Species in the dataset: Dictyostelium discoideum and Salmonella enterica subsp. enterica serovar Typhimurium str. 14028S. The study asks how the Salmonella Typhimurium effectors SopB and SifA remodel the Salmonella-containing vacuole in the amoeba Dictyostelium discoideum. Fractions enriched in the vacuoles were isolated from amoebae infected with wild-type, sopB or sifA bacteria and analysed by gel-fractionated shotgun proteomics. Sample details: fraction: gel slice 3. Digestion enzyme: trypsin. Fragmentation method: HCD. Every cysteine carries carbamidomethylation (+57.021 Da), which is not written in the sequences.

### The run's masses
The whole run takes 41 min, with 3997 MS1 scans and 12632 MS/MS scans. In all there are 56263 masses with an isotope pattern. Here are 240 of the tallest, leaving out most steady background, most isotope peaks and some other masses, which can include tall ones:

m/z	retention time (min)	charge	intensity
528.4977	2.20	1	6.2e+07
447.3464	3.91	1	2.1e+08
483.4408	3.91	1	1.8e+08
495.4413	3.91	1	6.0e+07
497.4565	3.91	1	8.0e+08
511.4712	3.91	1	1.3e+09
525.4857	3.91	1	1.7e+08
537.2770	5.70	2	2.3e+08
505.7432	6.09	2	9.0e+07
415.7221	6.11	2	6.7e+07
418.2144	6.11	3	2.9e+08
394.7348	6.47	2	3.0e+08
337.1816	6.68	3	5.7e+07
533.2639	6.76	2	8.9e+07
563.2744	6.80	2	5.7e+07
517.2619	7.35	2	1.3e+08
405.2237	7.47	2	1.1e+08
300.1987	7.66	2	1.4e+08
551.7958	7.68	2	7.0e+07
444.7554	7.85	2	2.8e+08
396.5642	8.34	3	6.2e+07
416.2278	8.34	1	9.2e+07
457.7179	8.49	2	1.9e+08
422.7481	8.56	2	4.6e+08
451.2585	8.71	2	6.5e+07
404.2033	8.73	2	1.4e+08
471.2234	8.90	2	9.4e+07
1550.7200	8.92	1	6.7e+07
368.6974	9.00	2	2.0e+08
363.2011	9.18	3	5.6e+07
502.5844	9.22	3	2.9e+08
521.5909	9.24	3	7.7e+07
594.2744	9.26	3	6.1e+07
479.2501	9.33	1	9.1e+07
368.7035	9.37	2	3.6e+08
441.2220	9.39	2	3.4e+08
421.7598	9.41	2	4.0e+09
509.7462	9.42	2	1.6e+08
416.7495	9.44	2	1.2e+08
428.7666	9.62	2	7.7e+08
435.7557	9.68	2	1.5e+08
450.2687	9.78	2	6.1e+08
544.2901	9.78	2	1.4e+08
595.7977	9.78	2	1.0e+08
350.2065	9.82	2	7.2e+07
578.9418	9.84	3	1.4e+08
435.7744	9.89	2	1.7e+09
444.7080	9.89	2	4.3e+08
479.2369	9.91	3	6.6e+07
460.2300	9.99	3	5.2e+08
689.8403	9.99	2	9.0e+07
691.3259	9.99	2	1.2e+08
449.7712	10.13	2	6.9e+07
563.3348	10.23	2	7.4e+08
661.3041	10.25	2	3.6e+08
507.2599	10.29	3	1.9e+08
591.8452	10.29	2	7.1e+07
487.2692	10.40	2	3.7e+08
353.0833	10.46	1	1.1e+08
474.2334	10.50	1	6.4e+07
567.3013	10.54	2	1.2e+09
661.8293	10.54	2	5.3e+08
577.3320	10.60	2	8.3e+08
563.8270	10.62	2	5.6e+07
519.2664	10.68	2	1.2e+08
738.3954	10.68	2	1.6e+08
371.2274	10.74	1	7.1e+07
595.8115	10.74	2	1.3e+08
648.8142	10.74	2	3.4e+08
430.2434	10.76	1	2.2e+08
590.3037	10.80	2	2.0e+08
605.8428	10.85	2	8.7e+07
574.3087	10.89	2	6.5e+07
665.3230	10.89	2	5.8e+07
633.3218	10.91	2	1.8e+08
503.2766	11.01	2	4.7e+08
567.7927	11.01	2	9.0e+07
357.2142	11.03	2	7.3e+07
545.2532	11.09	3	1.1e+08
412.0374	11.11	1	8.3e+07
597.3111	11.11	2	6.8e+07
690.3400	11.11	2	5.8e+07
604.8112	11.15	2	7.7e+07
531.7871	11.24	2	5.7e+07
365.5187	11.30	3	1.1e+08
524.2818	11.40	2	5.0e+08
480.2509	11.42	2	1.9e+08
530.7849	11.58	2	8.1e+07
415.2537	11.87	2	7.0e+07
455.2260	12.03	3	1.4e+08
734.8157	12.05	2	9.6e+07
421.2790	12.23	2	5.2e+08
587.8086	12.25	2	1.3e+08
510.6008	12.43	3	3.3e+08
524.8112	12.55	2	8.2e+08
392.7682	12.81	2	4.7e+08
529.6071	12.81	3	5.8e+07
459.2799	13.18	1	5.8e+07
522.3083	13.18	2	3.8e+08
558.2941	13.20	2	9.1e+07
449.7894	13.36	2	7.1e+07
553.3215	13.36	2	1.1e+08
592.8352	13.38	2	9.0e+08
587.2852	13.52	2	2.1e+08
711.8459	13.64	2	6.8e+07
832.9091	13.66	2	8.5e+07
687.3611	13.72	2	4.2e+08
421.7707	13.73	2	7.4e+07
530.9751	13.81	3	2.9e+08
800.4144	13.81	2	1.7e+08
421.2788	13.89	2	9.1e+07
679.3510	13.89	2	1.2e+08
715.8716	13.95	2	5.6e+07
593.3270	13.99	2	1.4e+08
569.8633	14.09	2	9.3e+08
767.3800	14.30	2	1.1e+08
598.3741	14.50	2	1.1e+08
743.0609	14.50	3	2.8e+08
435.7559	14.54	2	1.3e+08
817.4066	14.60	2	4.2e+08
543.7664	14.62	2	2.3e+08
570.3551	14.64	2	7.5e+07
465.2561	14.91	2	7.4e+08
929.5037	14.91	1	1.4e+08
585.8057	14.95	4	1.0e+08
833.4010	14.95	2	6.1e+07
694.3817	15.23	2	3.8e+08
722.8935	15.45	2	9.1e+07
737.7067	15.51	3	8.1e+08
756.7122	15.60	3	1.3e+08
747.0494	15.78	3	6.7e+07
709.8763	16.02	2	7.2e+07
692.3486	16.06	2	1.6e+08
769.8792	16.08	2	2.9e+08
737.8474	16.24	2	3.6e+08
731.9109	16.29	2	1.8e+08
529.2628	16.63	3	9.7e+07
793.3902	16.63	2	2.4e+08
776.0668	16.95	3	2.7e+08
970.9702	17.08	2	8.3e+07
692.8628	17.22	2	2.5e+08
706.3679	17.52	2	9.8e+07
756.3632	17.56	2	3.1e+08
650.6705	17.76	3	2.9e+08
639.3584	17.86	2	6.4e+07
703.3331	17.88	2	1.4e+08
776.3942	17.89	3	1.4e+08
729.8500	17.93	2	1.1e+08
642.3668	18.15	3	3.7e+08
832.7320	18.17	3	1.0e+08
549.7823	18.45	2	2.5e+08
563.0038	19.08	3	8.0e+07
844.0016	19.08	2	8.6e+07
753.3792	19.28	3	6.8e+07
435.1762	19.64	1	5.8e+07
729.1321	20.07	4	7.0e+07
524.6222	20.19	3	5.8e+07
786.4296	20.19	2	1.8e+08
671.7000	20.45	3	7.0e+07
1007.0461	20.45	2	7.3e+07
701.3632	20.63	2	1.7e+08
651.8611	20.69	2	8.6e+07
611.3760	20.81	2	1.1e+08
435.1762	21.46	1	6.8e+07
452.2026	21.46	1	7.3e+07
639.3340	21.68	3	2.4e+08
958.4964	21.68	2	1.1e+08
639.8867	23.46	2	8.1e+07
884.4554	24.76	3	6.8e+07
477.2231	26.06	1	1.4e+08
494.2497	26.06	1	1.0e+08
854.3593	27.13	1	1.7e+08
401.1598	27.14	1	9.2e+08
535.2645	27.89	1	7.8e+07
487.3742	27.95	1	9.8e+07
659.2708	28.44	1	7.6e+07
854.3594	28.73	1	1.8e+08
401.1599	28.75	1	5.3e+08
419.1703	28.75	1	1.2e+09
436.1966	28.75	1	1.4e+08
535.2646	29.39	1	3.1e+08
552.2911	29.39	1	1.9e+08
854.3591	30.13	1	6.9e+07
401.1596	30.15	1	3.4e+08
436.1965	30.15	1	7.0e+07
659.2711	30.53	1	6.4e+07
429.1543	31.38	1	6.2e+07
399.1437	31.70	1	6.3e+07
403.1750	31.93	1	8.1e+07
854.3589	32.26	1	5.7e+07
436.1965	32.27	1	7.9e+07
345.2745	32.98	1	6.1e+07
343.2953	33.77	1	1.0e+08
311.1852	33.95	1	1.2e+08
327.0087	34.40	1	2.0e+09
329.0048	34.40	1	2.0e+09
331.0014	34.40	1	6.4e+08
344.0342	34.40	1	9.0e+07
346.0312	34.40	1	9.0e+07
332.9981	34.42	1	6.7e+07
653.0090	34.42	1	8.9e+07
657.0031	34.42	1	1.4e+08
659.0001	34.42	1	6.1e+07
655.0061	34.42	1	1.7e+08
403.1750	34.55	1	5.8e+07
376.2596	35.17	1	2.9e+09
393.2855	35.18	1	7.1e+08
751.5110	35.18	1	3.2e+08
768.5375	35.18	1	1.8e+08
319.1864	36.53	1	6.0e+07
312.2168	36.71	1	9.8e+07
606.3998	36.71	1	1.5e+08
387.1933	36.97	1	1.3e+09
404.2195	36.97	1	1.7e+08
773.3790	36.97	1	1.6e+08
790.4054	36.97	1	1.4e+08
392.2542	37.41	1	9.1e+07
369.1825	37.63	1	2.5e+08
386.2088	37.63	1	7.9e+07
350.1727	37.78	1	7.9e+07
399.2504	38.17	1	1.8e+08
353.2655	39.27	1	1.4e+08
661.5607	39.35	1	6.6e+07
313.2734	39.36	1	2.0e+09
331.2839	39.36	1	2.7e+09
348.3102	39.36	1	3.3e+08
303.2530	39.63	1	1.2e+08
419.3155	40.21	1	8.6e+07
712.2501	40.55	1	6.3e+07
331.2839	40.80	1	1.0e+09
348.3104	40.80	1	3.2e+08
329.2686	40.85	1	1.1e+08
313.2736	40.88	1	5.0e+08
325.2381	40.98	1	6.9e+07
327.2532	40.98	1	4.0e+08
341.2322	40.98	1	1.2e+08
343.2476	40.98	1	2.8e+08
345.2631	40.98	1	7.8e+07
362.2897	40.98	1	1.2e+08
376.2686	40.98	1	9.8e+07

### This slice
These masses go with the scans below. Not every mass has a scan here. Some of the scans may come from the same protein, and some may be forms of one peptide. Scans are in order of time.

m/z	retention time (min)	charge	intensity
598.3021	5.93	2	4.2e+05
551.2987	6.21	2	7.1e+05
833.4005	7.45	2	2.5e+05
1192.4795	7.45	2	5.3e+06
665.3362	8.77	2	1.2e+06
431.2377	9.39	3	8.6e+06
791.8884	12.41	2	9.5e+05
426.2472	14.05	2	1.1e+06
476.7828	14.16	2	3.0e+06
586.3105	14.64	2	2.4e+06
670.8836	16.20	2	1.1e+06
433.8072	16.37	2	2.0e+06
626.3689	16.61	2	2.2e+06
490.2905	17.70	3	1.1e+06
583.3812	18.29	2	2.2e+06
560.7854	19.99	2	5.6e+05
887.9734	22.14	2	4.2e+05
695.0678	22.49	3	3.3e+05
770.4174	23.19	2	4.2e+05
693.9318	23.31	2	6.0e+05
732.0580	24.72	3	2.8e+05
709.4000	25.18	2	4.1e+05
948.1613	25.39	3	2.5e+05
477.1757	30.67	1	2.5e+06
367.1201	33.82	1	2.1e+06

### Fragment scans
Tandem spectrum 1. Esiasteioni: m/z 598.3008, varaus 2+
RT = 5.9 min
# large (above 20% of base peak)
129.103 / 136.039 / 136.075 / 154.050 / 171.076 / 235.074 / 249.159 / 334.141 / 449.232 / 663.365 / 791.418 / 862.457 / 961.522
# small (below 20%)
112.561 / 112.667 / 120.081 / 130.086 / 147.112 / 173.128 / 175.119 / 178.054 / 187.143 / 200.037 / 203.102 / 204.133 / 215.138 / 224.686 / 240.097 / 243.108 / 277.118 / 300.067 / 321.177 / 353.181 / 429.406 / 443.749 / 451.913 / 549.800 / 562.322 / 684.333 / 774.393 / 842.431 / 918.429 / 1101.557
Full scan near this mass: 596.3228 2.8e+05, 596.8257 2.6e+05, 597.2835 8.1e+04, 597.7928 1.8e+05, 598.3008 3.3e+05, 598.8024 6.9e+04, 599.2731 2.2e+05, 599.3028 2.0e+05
Annotated peaks:
m/z 129.103: y1-H2O
m/z 130.086: y1-NH3
m/z 147.112: y1
m/z 171.076: b2-CH4SO
m/z 187.143: TI-CO internal
m/z 215.138: TI internal
m/z 235.074: b2
m/z 321.177: y3
m/z 334.141: b3
m/z 449.232: y5
m/z 562.322: y6
m/z 663.365: y7
m/z 774.393: y8-NH3
m/z 791.418: y8
m/z 862.457: y9
m/z 961.522: y10
Candidate peptides:
* SM[Oxidation]VAQTIGASSK (99%)
From: eIF-2-alpha kinase activator GCN1 (gcn1, Q54WR2)

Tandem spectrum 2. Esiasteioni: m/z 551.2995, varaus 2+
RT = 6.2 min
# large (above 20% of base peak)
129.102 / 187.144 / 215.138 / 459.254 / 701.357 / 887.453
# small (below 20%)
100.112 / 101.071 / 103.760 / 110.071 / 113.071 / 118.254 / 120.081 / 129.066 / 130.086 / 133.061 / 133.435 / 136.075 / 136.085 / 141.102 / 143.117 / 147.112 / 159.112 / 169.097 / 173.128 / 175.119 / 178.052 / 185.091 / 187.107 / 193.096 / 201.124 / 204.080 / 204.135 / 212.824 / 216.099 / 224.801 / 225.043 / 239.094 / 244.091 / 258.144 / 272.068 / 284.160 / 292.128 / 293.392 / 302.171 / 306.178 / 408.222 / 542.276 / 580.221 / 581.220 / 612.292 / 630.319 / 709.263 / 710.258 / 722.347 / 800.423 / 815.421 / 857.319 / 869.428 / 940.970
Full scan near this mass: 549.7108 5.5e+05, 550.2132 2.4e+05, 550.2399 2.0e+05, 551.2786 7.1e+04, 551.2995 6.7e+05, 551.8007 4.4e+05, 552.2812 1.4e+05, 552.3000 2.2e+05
Annotated peaks:
m/z 101.071: immonium Q
m/z 129.066: AG internal
m/z 129.102: y1-H2O
m/z 130.086: y1-NH3
m/z 147.112: y1
m/z 159.112: SV-CO internal
m/z 169.097: SV-H2O internal
m/z 173.128: LS-CO internal
m/z 185.091: PS internal
m/z 187.107: SV internal
m/z 187.144: a2
m/z 201.124: LS internal
m/z 215.138: b2
m/z 216.099: SQ internal
m/z 258.144: y2-NH3
m/z 284.160: b3-H2O
m/z 302.171: b3
m/z 459.254: y4
m/z 630.319: y6
m/z 701.357: y7
m/z 800.423: y8
m/z 887.453: y9
Candidate peptides:
* TLSVAGNPSQK (99%)
From: eIF-2-alpha kinase activator GCN1 (gcn1, Q54WR2)

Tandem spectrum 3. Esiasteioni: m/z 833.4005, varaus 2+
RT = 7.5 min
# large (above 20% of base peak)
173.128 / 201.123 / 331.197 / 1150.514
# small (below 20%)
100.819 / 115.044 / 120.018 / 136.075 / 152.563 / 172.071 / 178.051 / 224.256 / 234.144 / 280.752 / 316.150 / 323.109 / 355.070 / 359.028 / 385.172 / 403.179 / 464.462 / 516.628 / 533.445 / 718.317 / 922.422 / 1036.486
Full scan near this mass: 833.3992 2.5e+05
Annotated peaks:
m/z 173.128: a2
m/z 201.123: b2
m/z 234.144: y2
m/z 316.150: b3
m/z 331.197: y3
m/z 385.172: b4-H2O
m/z 403.179: b4
m/z 1036.486: y10
m/z 1150.514: y11
Candidate peptides:
* SIDSLNNNTSTSTPSK (90%)
From: Exocyst complex component 1 (exoc1, Q54NV1)

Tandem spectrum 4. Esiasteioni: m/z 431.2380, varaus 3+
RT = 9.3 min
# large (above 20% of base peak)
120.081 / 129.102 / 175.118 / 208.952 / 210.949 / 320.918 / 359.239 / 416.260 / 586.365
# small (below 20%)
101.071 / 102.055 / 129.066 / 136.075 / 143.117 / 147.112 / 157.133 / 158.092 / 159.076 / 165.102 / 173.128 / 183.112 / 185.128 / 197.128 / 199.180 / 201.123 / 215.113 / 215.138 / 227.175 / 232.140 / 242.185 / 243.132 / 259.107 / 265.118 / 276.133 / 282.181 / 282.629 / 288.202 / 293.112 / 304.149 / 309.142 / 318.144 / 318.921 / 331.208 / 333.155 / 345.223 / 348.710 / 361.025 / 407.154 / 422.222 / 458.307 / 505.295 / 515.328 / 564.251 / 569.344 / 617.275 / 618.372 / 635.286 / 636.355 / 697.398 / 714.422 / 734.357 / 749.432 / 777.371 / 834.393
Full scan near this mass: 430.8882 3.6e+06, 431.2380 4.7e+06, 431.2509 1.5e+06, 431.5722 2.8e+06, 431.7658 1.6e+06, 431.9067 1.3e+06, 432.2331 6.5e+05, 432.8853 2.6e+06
Annotated peaks:
m/z 101.071: immonium Q
m/z 102.055: a1
m/z 136.075: immonium Y
m/z 158.092: y1-NH3
m/z 175.118: y1
m/z 265.118: a2
m/z 288.202: y2
m/z 293.112: b2
m/z 345.223: y3
m/z 416.260: y4
m/z 515.328: y5
m/z 569.344: y6-NH3
m/z 586.365: y6
m/z 777.371: b7
Candidate peptides:
* EYIAQTAVAGLR (85%)
* EYIATQAVAGLR (15%)
These differ by one swap of neighbours.
From: IncI1-type relaxase NikB (nikB, A0A6W0PW99, Salmonella enterica)

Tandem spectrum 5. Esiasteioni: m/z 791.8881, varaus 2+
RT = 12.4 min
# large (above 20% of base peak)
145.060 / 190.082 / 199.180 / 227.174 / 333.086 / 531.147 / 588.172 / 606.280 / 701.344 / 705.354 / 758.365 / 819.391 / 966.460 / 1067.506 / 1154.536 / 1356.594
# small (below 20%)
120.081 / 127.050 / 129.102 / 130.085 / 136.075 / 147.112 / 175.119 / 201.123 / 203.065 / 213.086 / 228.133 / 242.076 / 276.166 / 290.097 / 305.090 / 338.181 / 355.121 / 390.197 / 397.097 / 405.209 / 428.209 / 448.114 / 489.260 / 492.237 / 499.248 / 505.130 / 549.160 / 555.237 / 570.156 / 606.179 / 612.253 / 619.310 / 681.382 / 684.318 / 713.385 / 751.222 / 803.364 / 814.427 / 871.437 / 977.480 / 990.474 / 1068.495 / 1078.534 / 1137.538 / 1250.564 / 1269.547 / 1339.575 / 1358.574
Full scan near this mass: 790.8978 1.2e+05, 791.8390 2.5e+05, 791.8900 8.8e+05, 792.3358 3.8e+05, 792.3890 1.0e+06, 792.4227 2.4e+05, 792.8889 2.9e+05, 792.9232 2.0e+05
Annotated peaks:
m/z 120.081: immonium F
m/z 175.119: y1
m/z 199.180: a2
m/z 201.123: LS internal
m/z 203.065: SD internal
m/z 227.174: b2
m/z 276.166: y2
m/z 290.097: SDS internal
m/z 405.209: y3
m/z 492.237: y4
m/z 606.280: y5
m/z 705.354: y6
m/z 819.391: y7
m/z 966.460: y8
m/z 977.480: b9
m/z 1067.506: y9
m/z 1154.536: y10
m/z 1269.547: y11
m/z 1339.575: y12-NH3
m/z 1356.594: y12
Candidate peptides:
* LLSDSTFNVNSETR (99%)
From: eIF-2-alpha kinase activator GCN1 (gcn1, Q54WR2)

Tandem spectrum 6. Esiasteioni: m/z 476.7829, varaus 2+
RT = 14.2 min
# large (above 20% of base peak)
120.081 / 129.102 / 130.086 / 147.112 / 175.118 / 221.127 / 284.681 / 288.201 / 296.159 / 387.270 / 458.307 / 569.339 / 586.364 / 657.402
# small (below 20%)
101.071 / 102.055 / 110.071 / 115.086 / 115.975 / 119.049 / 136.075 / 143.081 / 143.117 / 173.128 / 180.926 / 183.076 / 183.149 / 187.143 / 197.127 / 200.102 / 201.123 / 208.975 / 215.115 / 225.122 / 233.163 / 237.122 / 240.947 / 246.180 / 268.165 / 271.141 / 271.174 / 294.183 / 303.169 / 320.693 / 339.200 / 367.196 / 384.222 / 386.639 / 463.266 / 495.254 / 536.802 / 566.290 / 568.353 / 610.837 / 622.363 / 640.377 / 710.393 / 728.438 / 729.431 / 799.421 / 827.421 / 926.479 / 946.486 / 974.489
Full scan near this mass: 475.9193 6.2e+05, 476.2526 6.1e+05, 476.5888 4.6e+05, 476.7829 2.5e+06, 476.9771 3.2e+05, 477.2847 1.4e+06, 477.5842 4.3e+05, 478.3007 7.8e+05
Annotated peaks:
m/z 101.071: immonium Q
m/z 115.086: AA-CO internal
m/z 143.081: AA internal
m/z 175.118: y1
m/z 197.127: a2
m/z 200.102: AQ internal
m/z 225.122: b2
m/z 268.165: a3
m/z 271.141: AAQ internal
m/z 271.174: y2-NH3
m/z 288.201: y2
m/z 296.159: b3
m/z 320.693: y6-NH3++
m/z 339.200: a4
m/z 367.196: b4
m/z 384.222: LAAQ internal
m/z 387.270: y3
m/z 458.307: y4
m/z 495.254: b5
m/z 566.290: b6
m/z 569.339: y5-NH3
m/z 586.364: y5
m/z 640.377: y6-NH3
m/z 657.402: y6
m/z 728.438: y7
Candidate peptides:
* [Gln->pyro-Glu]-QLAAQAVIR (99%)
From: eIF-2-alpha kinase activator GCN1 (gcn1, Q54WR2)

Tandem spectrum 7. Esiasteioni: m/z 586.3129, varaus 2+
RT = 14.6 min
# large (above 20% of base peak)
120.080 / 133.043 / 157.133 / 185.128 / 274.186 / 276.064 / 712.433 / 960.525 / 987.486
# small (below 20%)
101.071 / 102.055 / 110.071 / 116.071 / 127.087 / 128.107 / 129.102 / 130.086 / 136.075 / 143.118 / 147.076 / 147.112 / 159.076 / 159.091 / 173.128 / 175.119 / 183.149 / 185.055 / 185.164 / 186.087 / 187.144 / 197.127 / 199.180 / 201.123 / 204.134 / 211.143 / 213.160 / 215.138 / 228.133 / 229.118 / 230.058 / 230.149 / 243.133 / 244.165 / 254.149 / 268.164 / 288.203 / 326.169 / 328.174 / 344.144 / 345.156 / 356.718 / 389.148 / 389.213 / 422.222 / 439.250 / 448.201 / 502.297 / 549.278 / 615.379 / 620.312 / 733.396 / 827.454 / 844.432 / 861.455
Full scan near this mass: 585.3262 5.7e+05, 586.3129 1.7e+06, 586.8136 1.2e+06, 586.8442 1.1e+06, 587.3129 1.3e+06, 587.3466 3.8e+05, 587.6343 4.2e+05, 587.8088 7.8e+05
Annotated peaks:
m/z 133.043: immonium C(cam)
m/z 157.133: a2
m/z 175.119: y1
m/z 183.149: PL-CO internal
m/z 185.128: b2
m/z 201.123: ID-CO internal
m/z 211.143: PL internal
m/z 229.118: ID internal
m/z 274.186: y2
m/z 276.064: CD internal
m/z 326.169: DPL internal
m/z 345.156: b3
m/z 356.718: y6++
m/z 389.148: LCD internal
m/z 389.213: y3
m/z 439.250: DPLI internal
m/z 502.297: y4
m/z 615.379: y5
m/z 712.433: y6
m/z 827.454: y7
m/z 987.486: y8
Candidate peptides:
* ALCDPLIDVR (99%)
From: eIF-2-alpha kinase activator GCN1 (gcn1, Q54WR2)

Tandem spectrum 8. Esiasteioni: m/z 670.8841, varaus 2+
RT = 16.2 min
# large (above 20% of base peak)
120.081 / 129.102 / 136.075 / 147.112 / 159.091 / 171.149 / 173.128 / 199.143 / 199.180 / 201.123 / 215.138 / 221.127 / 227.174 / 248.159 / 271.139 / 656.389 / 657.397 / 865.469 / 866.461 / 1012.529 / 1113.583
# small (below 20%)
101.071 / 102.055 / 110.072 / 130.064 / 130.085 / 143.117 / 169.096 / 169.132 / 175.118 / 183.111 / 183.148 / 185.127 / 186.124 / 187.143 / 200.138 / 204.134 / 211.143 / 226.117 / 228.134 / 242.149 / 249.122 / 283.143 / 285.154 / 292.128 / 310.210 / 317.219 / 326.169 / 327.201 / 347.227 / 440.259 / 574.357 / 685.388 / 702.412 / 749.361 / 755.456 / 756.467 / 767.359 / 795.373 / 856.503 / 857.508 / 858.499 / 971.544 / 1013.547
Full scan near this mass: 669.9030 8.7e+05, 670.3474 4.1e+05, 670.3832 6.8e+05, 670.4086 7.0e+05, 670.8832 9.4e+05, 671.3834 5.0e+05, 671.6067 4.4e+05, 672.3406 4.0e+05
Annotated peaks:
m/z 101.071: immonium Q
m/z 120.081: immonium F
m/z 129.102: y1-H2O
m/z 130.085: y1-NH3
m/z 136.075: immonium Y
m/z 147.112: y1
m/z 173.128: VT-CO internal
m/z 183.111: VT-H2O internal
m/z 187.143: LT-CO internal
m/z 199.180: a2
m/z 200.138: NI-CO internal
m/z 201.123: VT internal
m/z 215.138: LT internal
m/z 221.127: TF-CO internal
m/z 227.174: b2
m/z 228.134: NI internal
m/z 248.159: y2
m/z 249.122: TF internal
m/z 292.128: YQ internal
m/z 310.210: b3-H2O
m/z 327.201: NIV internal
m/z 347.227: y3
m/z 574.357: y5
m/z 685.388: y6-NH3
m/z 702.412: y6
m/z 865.469: y7
m/z 1113.583: y9
Candidate peptides:
* ILTFYQNIVTK isolated at M+1 (99%)
From: eIF-2-alpha kinase activator GCN1 (gcn1, Q54WR2)

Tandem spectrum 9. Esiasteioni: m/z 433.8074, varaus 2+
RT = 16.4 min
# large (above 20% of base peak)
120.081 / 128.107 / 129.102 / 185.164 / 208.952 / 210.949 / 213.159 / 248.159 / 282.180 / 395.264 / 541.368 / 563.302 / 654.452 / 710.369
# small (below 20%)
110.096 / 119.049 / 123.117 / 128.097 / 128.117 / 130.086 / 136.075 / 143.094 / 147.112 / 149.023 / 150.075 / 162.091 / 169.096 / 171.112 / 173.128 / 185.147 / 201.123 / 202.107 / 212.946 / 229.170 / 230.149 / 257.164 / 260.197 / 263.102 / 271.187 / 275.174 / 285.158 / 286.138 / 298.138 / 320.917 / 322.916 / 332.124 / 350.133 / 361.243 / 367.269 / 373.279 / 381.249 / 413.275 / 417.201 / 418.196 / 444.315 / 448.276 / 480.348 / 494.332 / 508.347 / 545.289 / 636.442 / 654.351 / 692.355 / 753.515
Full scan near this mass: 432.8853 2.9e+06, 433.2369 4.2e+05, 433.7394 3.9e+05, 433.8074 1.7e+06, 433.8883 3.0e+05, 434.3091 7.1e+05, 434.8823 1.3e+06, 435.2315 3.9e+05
Annotated peaks:
m/z 129.102: y1-H2O
m/z 130.086: y1-NH3
m/z 147.112: y1
m/z 185.164: a2
m/z 213.159: b2
m/z 260.197: y2
m/z 271.187: y5++
m/z 282.180: LPA internal
m/z 373.279: y3
m/z 381.249: VLPA internal
m/z 395.264: LPAL internal
m/z 444.315: y4
m/z 494.332: b5
m/z 541.368: y5
m/z 654.452: y6
m/z 753.515: y7
Candidate peptides:
* IVLPALLK (99%)
From: eIF-2-alpha kinase activator GCN1 (gcn1, Q54WR2)

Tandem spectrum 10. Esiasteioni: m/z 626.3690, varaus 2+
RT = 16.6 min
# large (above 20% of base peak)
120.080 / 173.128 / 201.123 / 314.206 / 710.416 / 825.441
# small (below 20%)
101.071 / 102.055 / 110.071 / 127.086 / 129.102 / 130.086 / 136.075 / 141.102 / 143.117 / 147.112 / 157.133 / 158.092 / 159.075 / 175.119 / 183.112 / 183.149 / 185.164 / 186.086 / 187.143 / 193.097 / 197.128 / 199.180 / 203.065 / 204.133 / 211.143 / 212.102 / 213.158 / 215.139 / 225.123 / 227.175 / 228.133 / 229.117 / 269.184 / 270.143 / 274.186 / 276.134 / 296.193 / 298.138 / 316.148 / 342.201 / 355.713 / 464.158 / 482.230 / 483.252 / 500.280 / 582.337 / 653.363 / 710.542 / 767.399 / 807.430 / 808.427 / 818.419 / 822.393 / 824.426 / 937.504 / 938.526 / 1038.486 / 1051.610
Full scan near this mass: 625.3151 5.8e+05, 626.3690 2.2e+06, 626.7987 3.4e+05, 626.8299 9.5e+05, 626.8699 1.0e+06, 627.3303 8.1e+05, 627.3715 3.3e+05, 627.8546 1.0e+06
Annotated peaks:
m/z 102.055: immonium E
m/z 158.092: y1-NH3
m/z 173.128: a2
m/z 175.119: y1
m/z 183.112: b2-H2O
m/z 183.149: PI-CO internal
m/z 185.164: VL-CO internal
m/z 199.180: LL-CO internal
m/z 201.123: b2
m/z 211.143: PI internal
m/z 213.158: VL internal
m/z 227.175: LL internal
m/z 229.117: LD internal
m/z 274.186: y2
m/z 296.193: b3-H2O
m/z 314.206: b3
m/z 342.201: LLD internal
m/z 355.713: y6++
m/z 483.252: y4-NH3
m/z 500.280: y4
m/z 710.416: y6
m/z 807.430: y7-H2O
m/z 825.441: y7
m/z 938.526: y8
m/z 1051.610: y9
Candidate peptides:
* TVLLDPIPEVR (99%)
From: eIF-2-alpha kinase activator GCN1 (gcn1, Q54WR2)

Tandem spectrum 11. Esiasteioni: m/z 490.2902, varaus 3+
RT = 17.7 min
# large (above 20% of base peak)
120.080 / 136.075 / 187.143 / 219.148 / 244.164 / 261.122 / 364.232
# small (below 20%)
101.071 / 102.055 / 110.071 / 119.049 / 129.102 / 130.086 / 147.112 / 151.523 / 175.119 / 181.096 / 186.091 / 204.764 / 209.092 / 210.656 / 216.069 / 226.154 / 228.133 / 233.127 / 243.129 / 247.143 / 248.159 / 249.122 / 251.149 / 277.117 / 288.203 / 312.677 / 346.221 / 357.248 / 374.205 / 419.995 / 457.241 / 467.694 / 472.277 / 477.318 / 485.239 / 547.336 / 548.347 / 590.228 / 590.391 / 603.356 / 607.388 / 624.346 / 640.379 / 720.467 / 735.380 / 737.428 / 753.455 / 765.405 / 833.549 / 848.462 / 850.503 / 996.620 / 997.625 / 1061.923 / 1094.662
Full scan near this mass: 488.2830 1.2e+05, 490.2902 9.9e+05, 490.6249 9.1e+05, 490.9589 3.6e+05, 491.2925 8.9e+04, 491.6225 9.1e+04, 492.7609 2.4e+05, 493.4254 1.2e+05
Annotated peaks:
m/z 102.055: immonium E
m/z 110.071: immonium H
m/z 120.080: immonium F
m/z 129.102: y1-H2O
m/z 130.086: y1-NH3
m/z 136.075: immonium Y
m/z 147.112: y1
m/z 219.148: a2
m/z 226.154: y2-H2O
m/z 233.127: PY-CO internal
m/z 244.164: y2
m/z 247.143: b2
m/z 249.122: FE-CO internal
m/z 251.149: IH internal
m/z 261.122: PY internal
m/z 277.117: FE internal
m/z 357.248: y3
m/z 364.232: IIH internal
m/z 374.205: PYI internal
m/z 477.318: IIHI internal
m/z 547.336: y9++
m/z 603.356: y10-NH3++
m/z 607.388: y5
m/z 624.346: PYIIH internal
m/z 720.467: y6
m/z 737.428: PYIIHI internal
m/z 833.549: y7
m/z 996.620: y8
m/z 997.625: y8 13C
Candidate peptides:
* VFEPYIIHILPK (99%)
From: eIF-2-alpha kinase activator GCN1 (gcn1, Q54WR2)

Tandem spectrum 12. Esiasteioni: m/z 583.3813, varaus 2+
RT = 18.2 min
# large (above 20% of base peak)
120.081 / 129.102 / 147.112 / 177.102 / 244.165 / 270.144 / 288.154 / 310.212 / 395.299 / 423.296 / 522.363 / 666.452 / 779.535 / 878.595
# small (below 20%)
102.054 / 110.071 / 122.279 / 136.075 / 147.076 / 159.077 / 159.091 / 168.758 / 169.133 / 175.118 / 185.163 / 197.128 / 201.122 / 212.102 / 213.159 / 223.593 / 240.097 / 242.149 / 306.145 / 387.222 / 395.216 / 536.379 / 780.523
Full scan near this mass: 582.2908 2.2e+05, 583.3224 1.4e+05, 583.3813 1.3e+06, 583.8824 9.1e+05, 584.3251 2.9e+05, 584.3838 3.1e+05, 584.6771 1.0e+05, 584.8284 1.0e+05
Annotated peaks:
m/z 129.102: y1-H2O
m/z 147.076: a2
m/z 147.112: y1
m/z 244.165: y2
m/z 270.144: b3-H2O
m/z 288.154: b3
m/z 310.212: VLP internal
m/z 387.222: b4
m/z 423.296: IVLP internal
m/z 666.452: y6
m/z 779.535: y7
Candidate peptides:
* SSIVLPVLIPK (99%)
From: eIF-2-alpha kinase activator GCN1 (gcn1, Q54WR2)

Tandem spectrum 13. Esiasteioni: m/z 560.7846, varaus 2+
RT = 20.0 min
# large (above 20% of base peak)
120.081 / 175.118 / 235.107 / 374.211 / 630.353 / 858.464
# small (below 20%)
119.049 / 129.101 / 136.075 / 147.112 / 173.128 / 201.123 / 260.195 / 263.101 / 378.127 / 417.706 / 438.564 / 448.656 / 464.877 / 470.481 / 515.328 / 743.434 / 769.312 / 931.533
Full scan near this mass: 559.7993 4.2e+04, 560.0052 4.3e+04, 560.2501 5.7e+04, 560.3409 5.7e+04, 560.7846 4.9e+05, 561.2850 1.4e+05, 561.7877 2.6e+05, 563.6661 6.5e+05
Annotated peaks:
m/z 120.081: immonium F
m/z 175.118: y1
m/z 235.107: a2
m/z 263.101: b2
m/z 378.127: b3
m/z 515.328: y4
m/z 630.353: y5
m/z 743.434: y6
m/z 858.464: y7
Candidate peptides:
* DFDLDNILR (99%)
From: Transcription initiation factor TFIID component TAF4 C-terminal domain-containing protein (DDB_G0279179, Q54X70)

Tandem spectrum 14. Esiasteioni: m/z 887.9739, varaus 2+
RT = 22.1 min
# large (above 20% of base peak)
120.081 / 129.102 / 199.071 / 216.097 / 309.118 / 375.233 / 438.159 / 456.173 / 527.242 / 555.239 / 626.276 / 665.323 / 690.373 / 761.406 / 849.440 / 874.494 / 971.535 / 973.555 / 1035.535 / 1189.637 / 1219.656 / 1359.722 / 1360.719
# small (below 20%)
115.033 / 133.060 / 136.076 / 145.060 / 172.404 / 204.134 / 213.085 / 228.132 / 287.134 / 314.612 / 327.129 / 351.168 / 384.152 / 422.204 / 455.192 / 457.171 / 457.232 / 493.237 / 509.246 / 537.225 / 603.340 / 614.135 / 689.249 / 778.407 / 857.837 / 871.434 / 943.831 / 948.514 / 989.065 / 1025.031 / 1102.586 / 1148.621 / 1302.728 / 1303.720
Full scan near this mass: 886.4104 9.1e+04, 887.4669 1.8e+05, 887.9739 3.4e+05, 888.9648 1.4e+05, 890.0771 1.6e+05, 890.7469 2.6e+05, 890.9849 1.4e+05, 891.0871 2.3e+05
Annotated peaks:
m/z 145.060: b2
m/z 216.097: b3
m/z 287.134: b4
m/z 375.233: y3
m/z 455.192: b6-NH3
m/z 603.340: y5
m/z 690.373: y6
m/z 761.406: y7
m/z 874.494: y8
m/z 973.555: y9
m/z 1102.586: y10
m/z 1189.637: y11
m/z 1302.728: y12
m/z 1359.722: y13
m/z 1360.719: y13 13C
Candidate peptides:
* SGAAQGLSEVLASLDISR isolated at M+1 (99%)
From: eIF-2-alpha kinase activator GCN1 (gcn1, Q54WR2)

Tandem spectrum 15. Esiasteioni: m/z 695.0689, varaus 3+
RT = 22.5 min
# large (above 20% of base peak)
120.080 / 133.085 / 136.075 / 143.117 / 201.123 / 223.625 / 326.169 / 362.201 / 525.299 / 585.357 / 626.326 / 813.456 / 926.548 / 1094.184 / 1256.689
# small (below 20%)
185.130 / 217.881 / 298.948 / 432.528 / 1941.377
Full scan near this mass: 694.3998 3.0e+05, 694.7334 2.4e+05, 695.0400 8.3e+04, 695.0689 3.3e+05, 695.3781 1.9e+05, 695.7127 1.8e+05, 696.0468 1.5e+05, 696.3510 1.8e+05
Annotated peaks:
m/z 185.130: AL internal
m/z 201.123: b2
m/z 326.169: VEP internal
m/z 525.299: b6-H2O
m/z 585.357: y5
m/z 813.456: y7
m/z 926.548: y8
Candidate peptides:
* ISVATALSGLGNAIVEPEVLK isolated at M+2 (60%)
From: eIF-2-alpha kinase activator GCN1 (gcn1, Q54WR2), if the peptide is right

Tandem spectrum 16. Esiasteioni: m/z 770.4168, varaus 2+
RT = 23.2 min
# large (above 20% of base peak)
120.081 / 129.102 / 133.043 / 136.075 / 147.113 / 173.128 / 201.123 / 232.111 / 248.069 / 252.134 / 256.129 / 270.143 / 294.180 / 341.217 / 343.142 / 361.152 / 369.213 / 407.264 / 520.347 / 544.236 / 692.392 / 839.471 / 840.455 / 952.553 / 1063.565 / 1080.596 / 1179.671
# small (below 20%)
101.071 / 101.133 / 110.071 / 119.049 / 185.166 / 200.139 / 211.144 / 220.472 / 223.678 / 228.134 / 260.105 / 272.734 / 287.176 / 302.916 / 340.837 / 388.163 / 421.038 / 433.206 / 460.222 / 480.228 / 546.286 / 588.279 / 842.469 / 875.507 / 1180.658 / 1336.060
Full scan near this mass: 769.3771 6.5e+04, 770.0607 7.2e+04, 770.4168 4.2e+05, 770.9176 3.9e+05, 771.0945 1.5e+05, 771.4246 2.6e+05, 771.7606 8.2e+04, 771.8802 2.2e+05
Annotated peaks:
m/z 101.071: immonium Q
m/z 120.081: immonium F
m/z 129.102: y1-H2O
m/z 133.043: immonium C(cam)
m/z 147.113: y1
m/z 173.128: a2
m/z 200.139: VQ-CO internal
m/z 201.123: b2
m/z 228.134: VQ internal
m/z 232.111: CV-CO internal
m/z 248.069: SC internal
m/z 260.105: CV internal
m/z 294.180: y2
m/z 341.217: VQL internal
m/z 343.142: b3-H2O
m/z 361.152: b3
m/z 388.163: CVQ internal
m/z 407.264: y3
m/z 433.206: LFGD internal
m/z 460.222: b4
m/z 520.347: y4
m/z 588.279: b5
m/z 692.392: y6
m/z 839.471: y7
m/z 952.553: y8
m/z 1063.565: y9-NH3
m/z 1080.596: y9
m/z 1179.671: y10
Candidate peptides:
* LSCVQLFGDLLFK (99%)
From: eIF-2-alpha kinase activator GCN1 (gcn1, Q54WR2)

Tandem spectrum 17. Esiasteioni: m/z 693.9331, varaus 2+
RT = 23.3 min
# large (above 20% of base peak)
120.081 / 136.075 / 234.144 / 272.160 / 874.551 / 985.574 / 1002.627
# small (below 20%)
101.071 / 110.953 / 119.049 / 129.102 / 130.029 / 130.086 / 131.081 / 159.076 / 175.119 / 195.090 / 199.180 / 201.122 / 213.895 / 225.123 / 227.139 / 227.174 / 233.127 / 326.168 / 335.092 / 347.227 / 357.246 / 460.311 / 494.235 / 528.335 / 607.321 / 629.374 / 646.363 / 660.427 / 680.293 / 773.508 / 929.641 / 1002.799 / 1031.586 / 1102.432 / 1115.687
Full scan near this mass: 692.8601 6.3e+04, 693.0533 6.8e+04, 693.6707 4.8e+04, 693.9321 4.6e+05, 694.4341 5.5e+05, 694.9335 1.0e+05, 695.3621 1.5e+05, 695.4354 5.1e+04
Annotated peaks:
m/z 101.071: immonium Q
m/z 129.102: y1-H2O
m/z 130.086: y1-NH3
m/z 131.081: a2
m/z 159.076: b2
m/z 199.180: IL-CO internal
m/z 201.122: LS internal
m/z 227.174: IL internal
m/z 234.144: y2
m/z 272.160: b3
m/z 347.227: y3
m/z 460.311: y4
m/z 660.427: y6
m/z 773.508: y7
m/z 874.551: y8
m/z 1002.627: y9
m/z 1115.687: y10
Candidate peptides:
* SAILQTLSLLISK (99%)
From: eIF-2-alpha kinase activator GCN1 (gcn1, Q54WR2)

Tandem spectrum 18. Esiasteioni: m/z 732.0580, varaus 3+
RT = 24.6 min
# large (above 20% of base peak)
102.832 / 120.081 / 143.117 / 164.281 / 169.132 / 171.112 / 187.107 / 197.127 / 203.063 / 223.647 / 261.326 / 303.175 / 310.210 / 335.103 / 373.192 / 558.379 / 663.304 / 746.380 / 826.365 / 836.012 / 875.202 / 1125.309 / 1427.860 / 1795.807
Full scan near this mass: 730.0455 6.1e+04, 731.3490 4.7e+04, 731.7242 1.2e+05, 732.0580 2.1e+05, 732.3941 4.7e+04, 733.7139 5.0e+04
Annotated peaks:
m/z 143.117: a2
m/z 171.112: b2
m/z 303.175: y2
m/z 310.210: VLP internal
m/z 663.304: y6
m/z 826.365: y7
Candidate peptides:
* GLASVLPVLISGLM[Oxidation]YGTSDQR isolated at M+1 (60%)
From: eIF-2-alpha kinase activator GCN1 (gcn1, Q54WR2), if the peptide is right

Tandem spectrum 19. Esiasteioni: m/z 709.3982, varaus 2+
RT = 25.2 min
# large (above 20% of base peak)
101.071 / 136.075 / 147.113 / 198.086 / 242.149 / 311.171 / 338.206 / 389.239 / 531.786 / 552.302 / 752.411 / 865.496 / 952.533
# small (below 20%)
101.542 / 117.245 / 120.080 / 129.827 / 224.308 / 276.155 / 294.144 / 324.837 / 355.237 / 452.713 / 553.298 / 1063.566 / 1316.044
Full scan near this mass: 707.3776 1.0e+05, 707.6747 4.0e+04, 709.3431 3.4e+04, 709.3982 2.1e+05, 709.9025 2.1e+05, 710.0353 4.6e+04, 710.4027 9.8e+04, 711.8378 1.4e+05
Annotated peaks:
m/z 101.071: immonium Q
m/z 136.075: immonium Y
m/z 147.113: y1
m/z 242.149: LQ internal
m/z 276.155: y2
m/z 338.206: b3
m/z 389.239: y3
m/z 552.302: y4
m/z 553.298: b5
m/z 752.411: y6
m/z 865.496: y7
m/z 952.533: y8
m/z 1063.566: y9-NH3
Candidate peptides:
* [Gln->pyro-Glu]-QILQSISIYLEK (99%)
From: eIF-2-alpha kinase activator GCN1 (gcn1, Q54WR2)

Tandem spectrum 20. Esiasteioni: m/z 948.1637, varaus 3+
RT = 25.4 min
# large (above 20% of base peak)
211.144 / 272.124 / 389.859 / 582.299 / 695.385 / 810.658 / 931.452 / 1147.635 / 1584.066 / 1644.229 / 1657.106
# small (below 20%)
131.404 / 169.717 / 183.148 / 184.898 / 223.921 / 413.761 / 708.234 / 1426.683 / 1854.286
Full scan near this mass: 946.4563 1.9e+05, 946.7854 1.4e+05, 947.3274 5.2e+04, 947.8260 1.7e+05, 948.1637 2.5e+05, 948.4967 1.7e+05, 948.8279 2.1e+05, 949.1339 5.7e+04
Annotated peaks:
m/z 183.148: LP-CO internal
m/z 211.144: LP internal
m/z 272.124: b3
m/z 582.299: y4
m/z 695.385: y5
m/z 1147.635: y9
Candidate peptides:
* DGVVVNLNQNPTSNELPLELIPFYR isolated at M+1 (55%)
From: protein-histidine N-methyltransferase (cnrI, Q55D68), if the peptide is right

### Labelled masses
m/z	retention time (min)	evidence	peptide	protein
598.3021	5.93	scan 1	SM[Oxidation]VAQTIGASSK	gcn1
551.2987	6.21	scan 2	TLSVAGNPSQK	gcn1
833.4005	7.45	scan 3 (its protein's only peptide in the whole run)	SIDSLNNNTSTSTPSK	exoc1 (rests on one peptide)
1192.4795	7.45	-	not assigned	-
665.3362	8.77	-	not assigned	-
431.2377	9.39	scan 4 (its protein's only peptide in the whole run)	EYIAQTAVAGLR	nikB (rests on one peptide)
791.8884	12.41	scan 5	LLSDSTFNVNSETR	gcn1
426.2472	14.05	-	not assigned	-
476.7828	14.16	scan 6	[Gln->pyro-Glu]-QLAAQAVIR	gcn1
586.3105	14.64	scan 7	ALCDPLIDVR	gcn1
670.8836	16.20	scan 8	ILTFYQNIVTK isolated at M+1	gcn1
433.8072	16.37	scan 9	IVLPALLK	gcn1
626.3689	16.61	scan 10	TVLLDPIPEVR	gcn1
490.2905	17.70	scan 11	VFEPYIIHILPK	gcn1
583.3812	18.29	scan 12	SSIVLPVLIPK	gcn1
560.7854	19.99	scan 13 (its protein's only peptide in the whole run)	DFDLDNILR	Transcription initiation factor TFIID component TAF4 C-terminal domain-containing protein (Q54X70) (rests on one peptide)
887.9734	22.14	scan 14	SGAAQGLSEVLASLDISR isolated at M+1	gcn1
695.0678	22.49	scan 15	ISVATALSGLGNAIVEPEVLK isolated at M+2 (uncertain)	gcn1, if the peptide is right
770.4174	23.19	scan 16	LSCVQLFGDLLFK	gcn1
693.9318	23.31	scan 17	SAILQTLSLLISK	gcn1
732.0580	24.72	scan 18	GLASVLPVLISGLM[Oxidation]YGTSDQR isolated at M+1 (uncertain)	gcn1, if the peptide is right
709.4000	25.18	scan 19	[Gln->pyro-Glu]-QILQSISIYLEK	gcn1
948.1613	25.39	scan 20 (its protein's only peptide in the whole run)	DGVVVNLNQNPTSNELPLELIPFYR isolated at M+1 (uncertain)	cnrI, if the peptide is right (rests on one peptide)
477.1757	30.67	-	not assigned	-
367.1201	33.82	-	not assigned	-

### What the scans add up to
- Scans 1, 2, 5, 6, 7, 8, 9, 10, 11, 12, 14, 16, 17 and 19: 14 peptides of eIF-2-alpha kinase activator GCN1 (gcn1, Q54WR2). These scans cover residues 214-224, 390-400, 432-443, 885-893, 1170-1183, 1451-1462, 1496-1503, 1663-1673, 1713-1730, 1830-1842, 2014-2023, 2077-2087, 2329-2341 and 2447-2458 of its 2667 residues. Scans 15 and 18 may belong here too.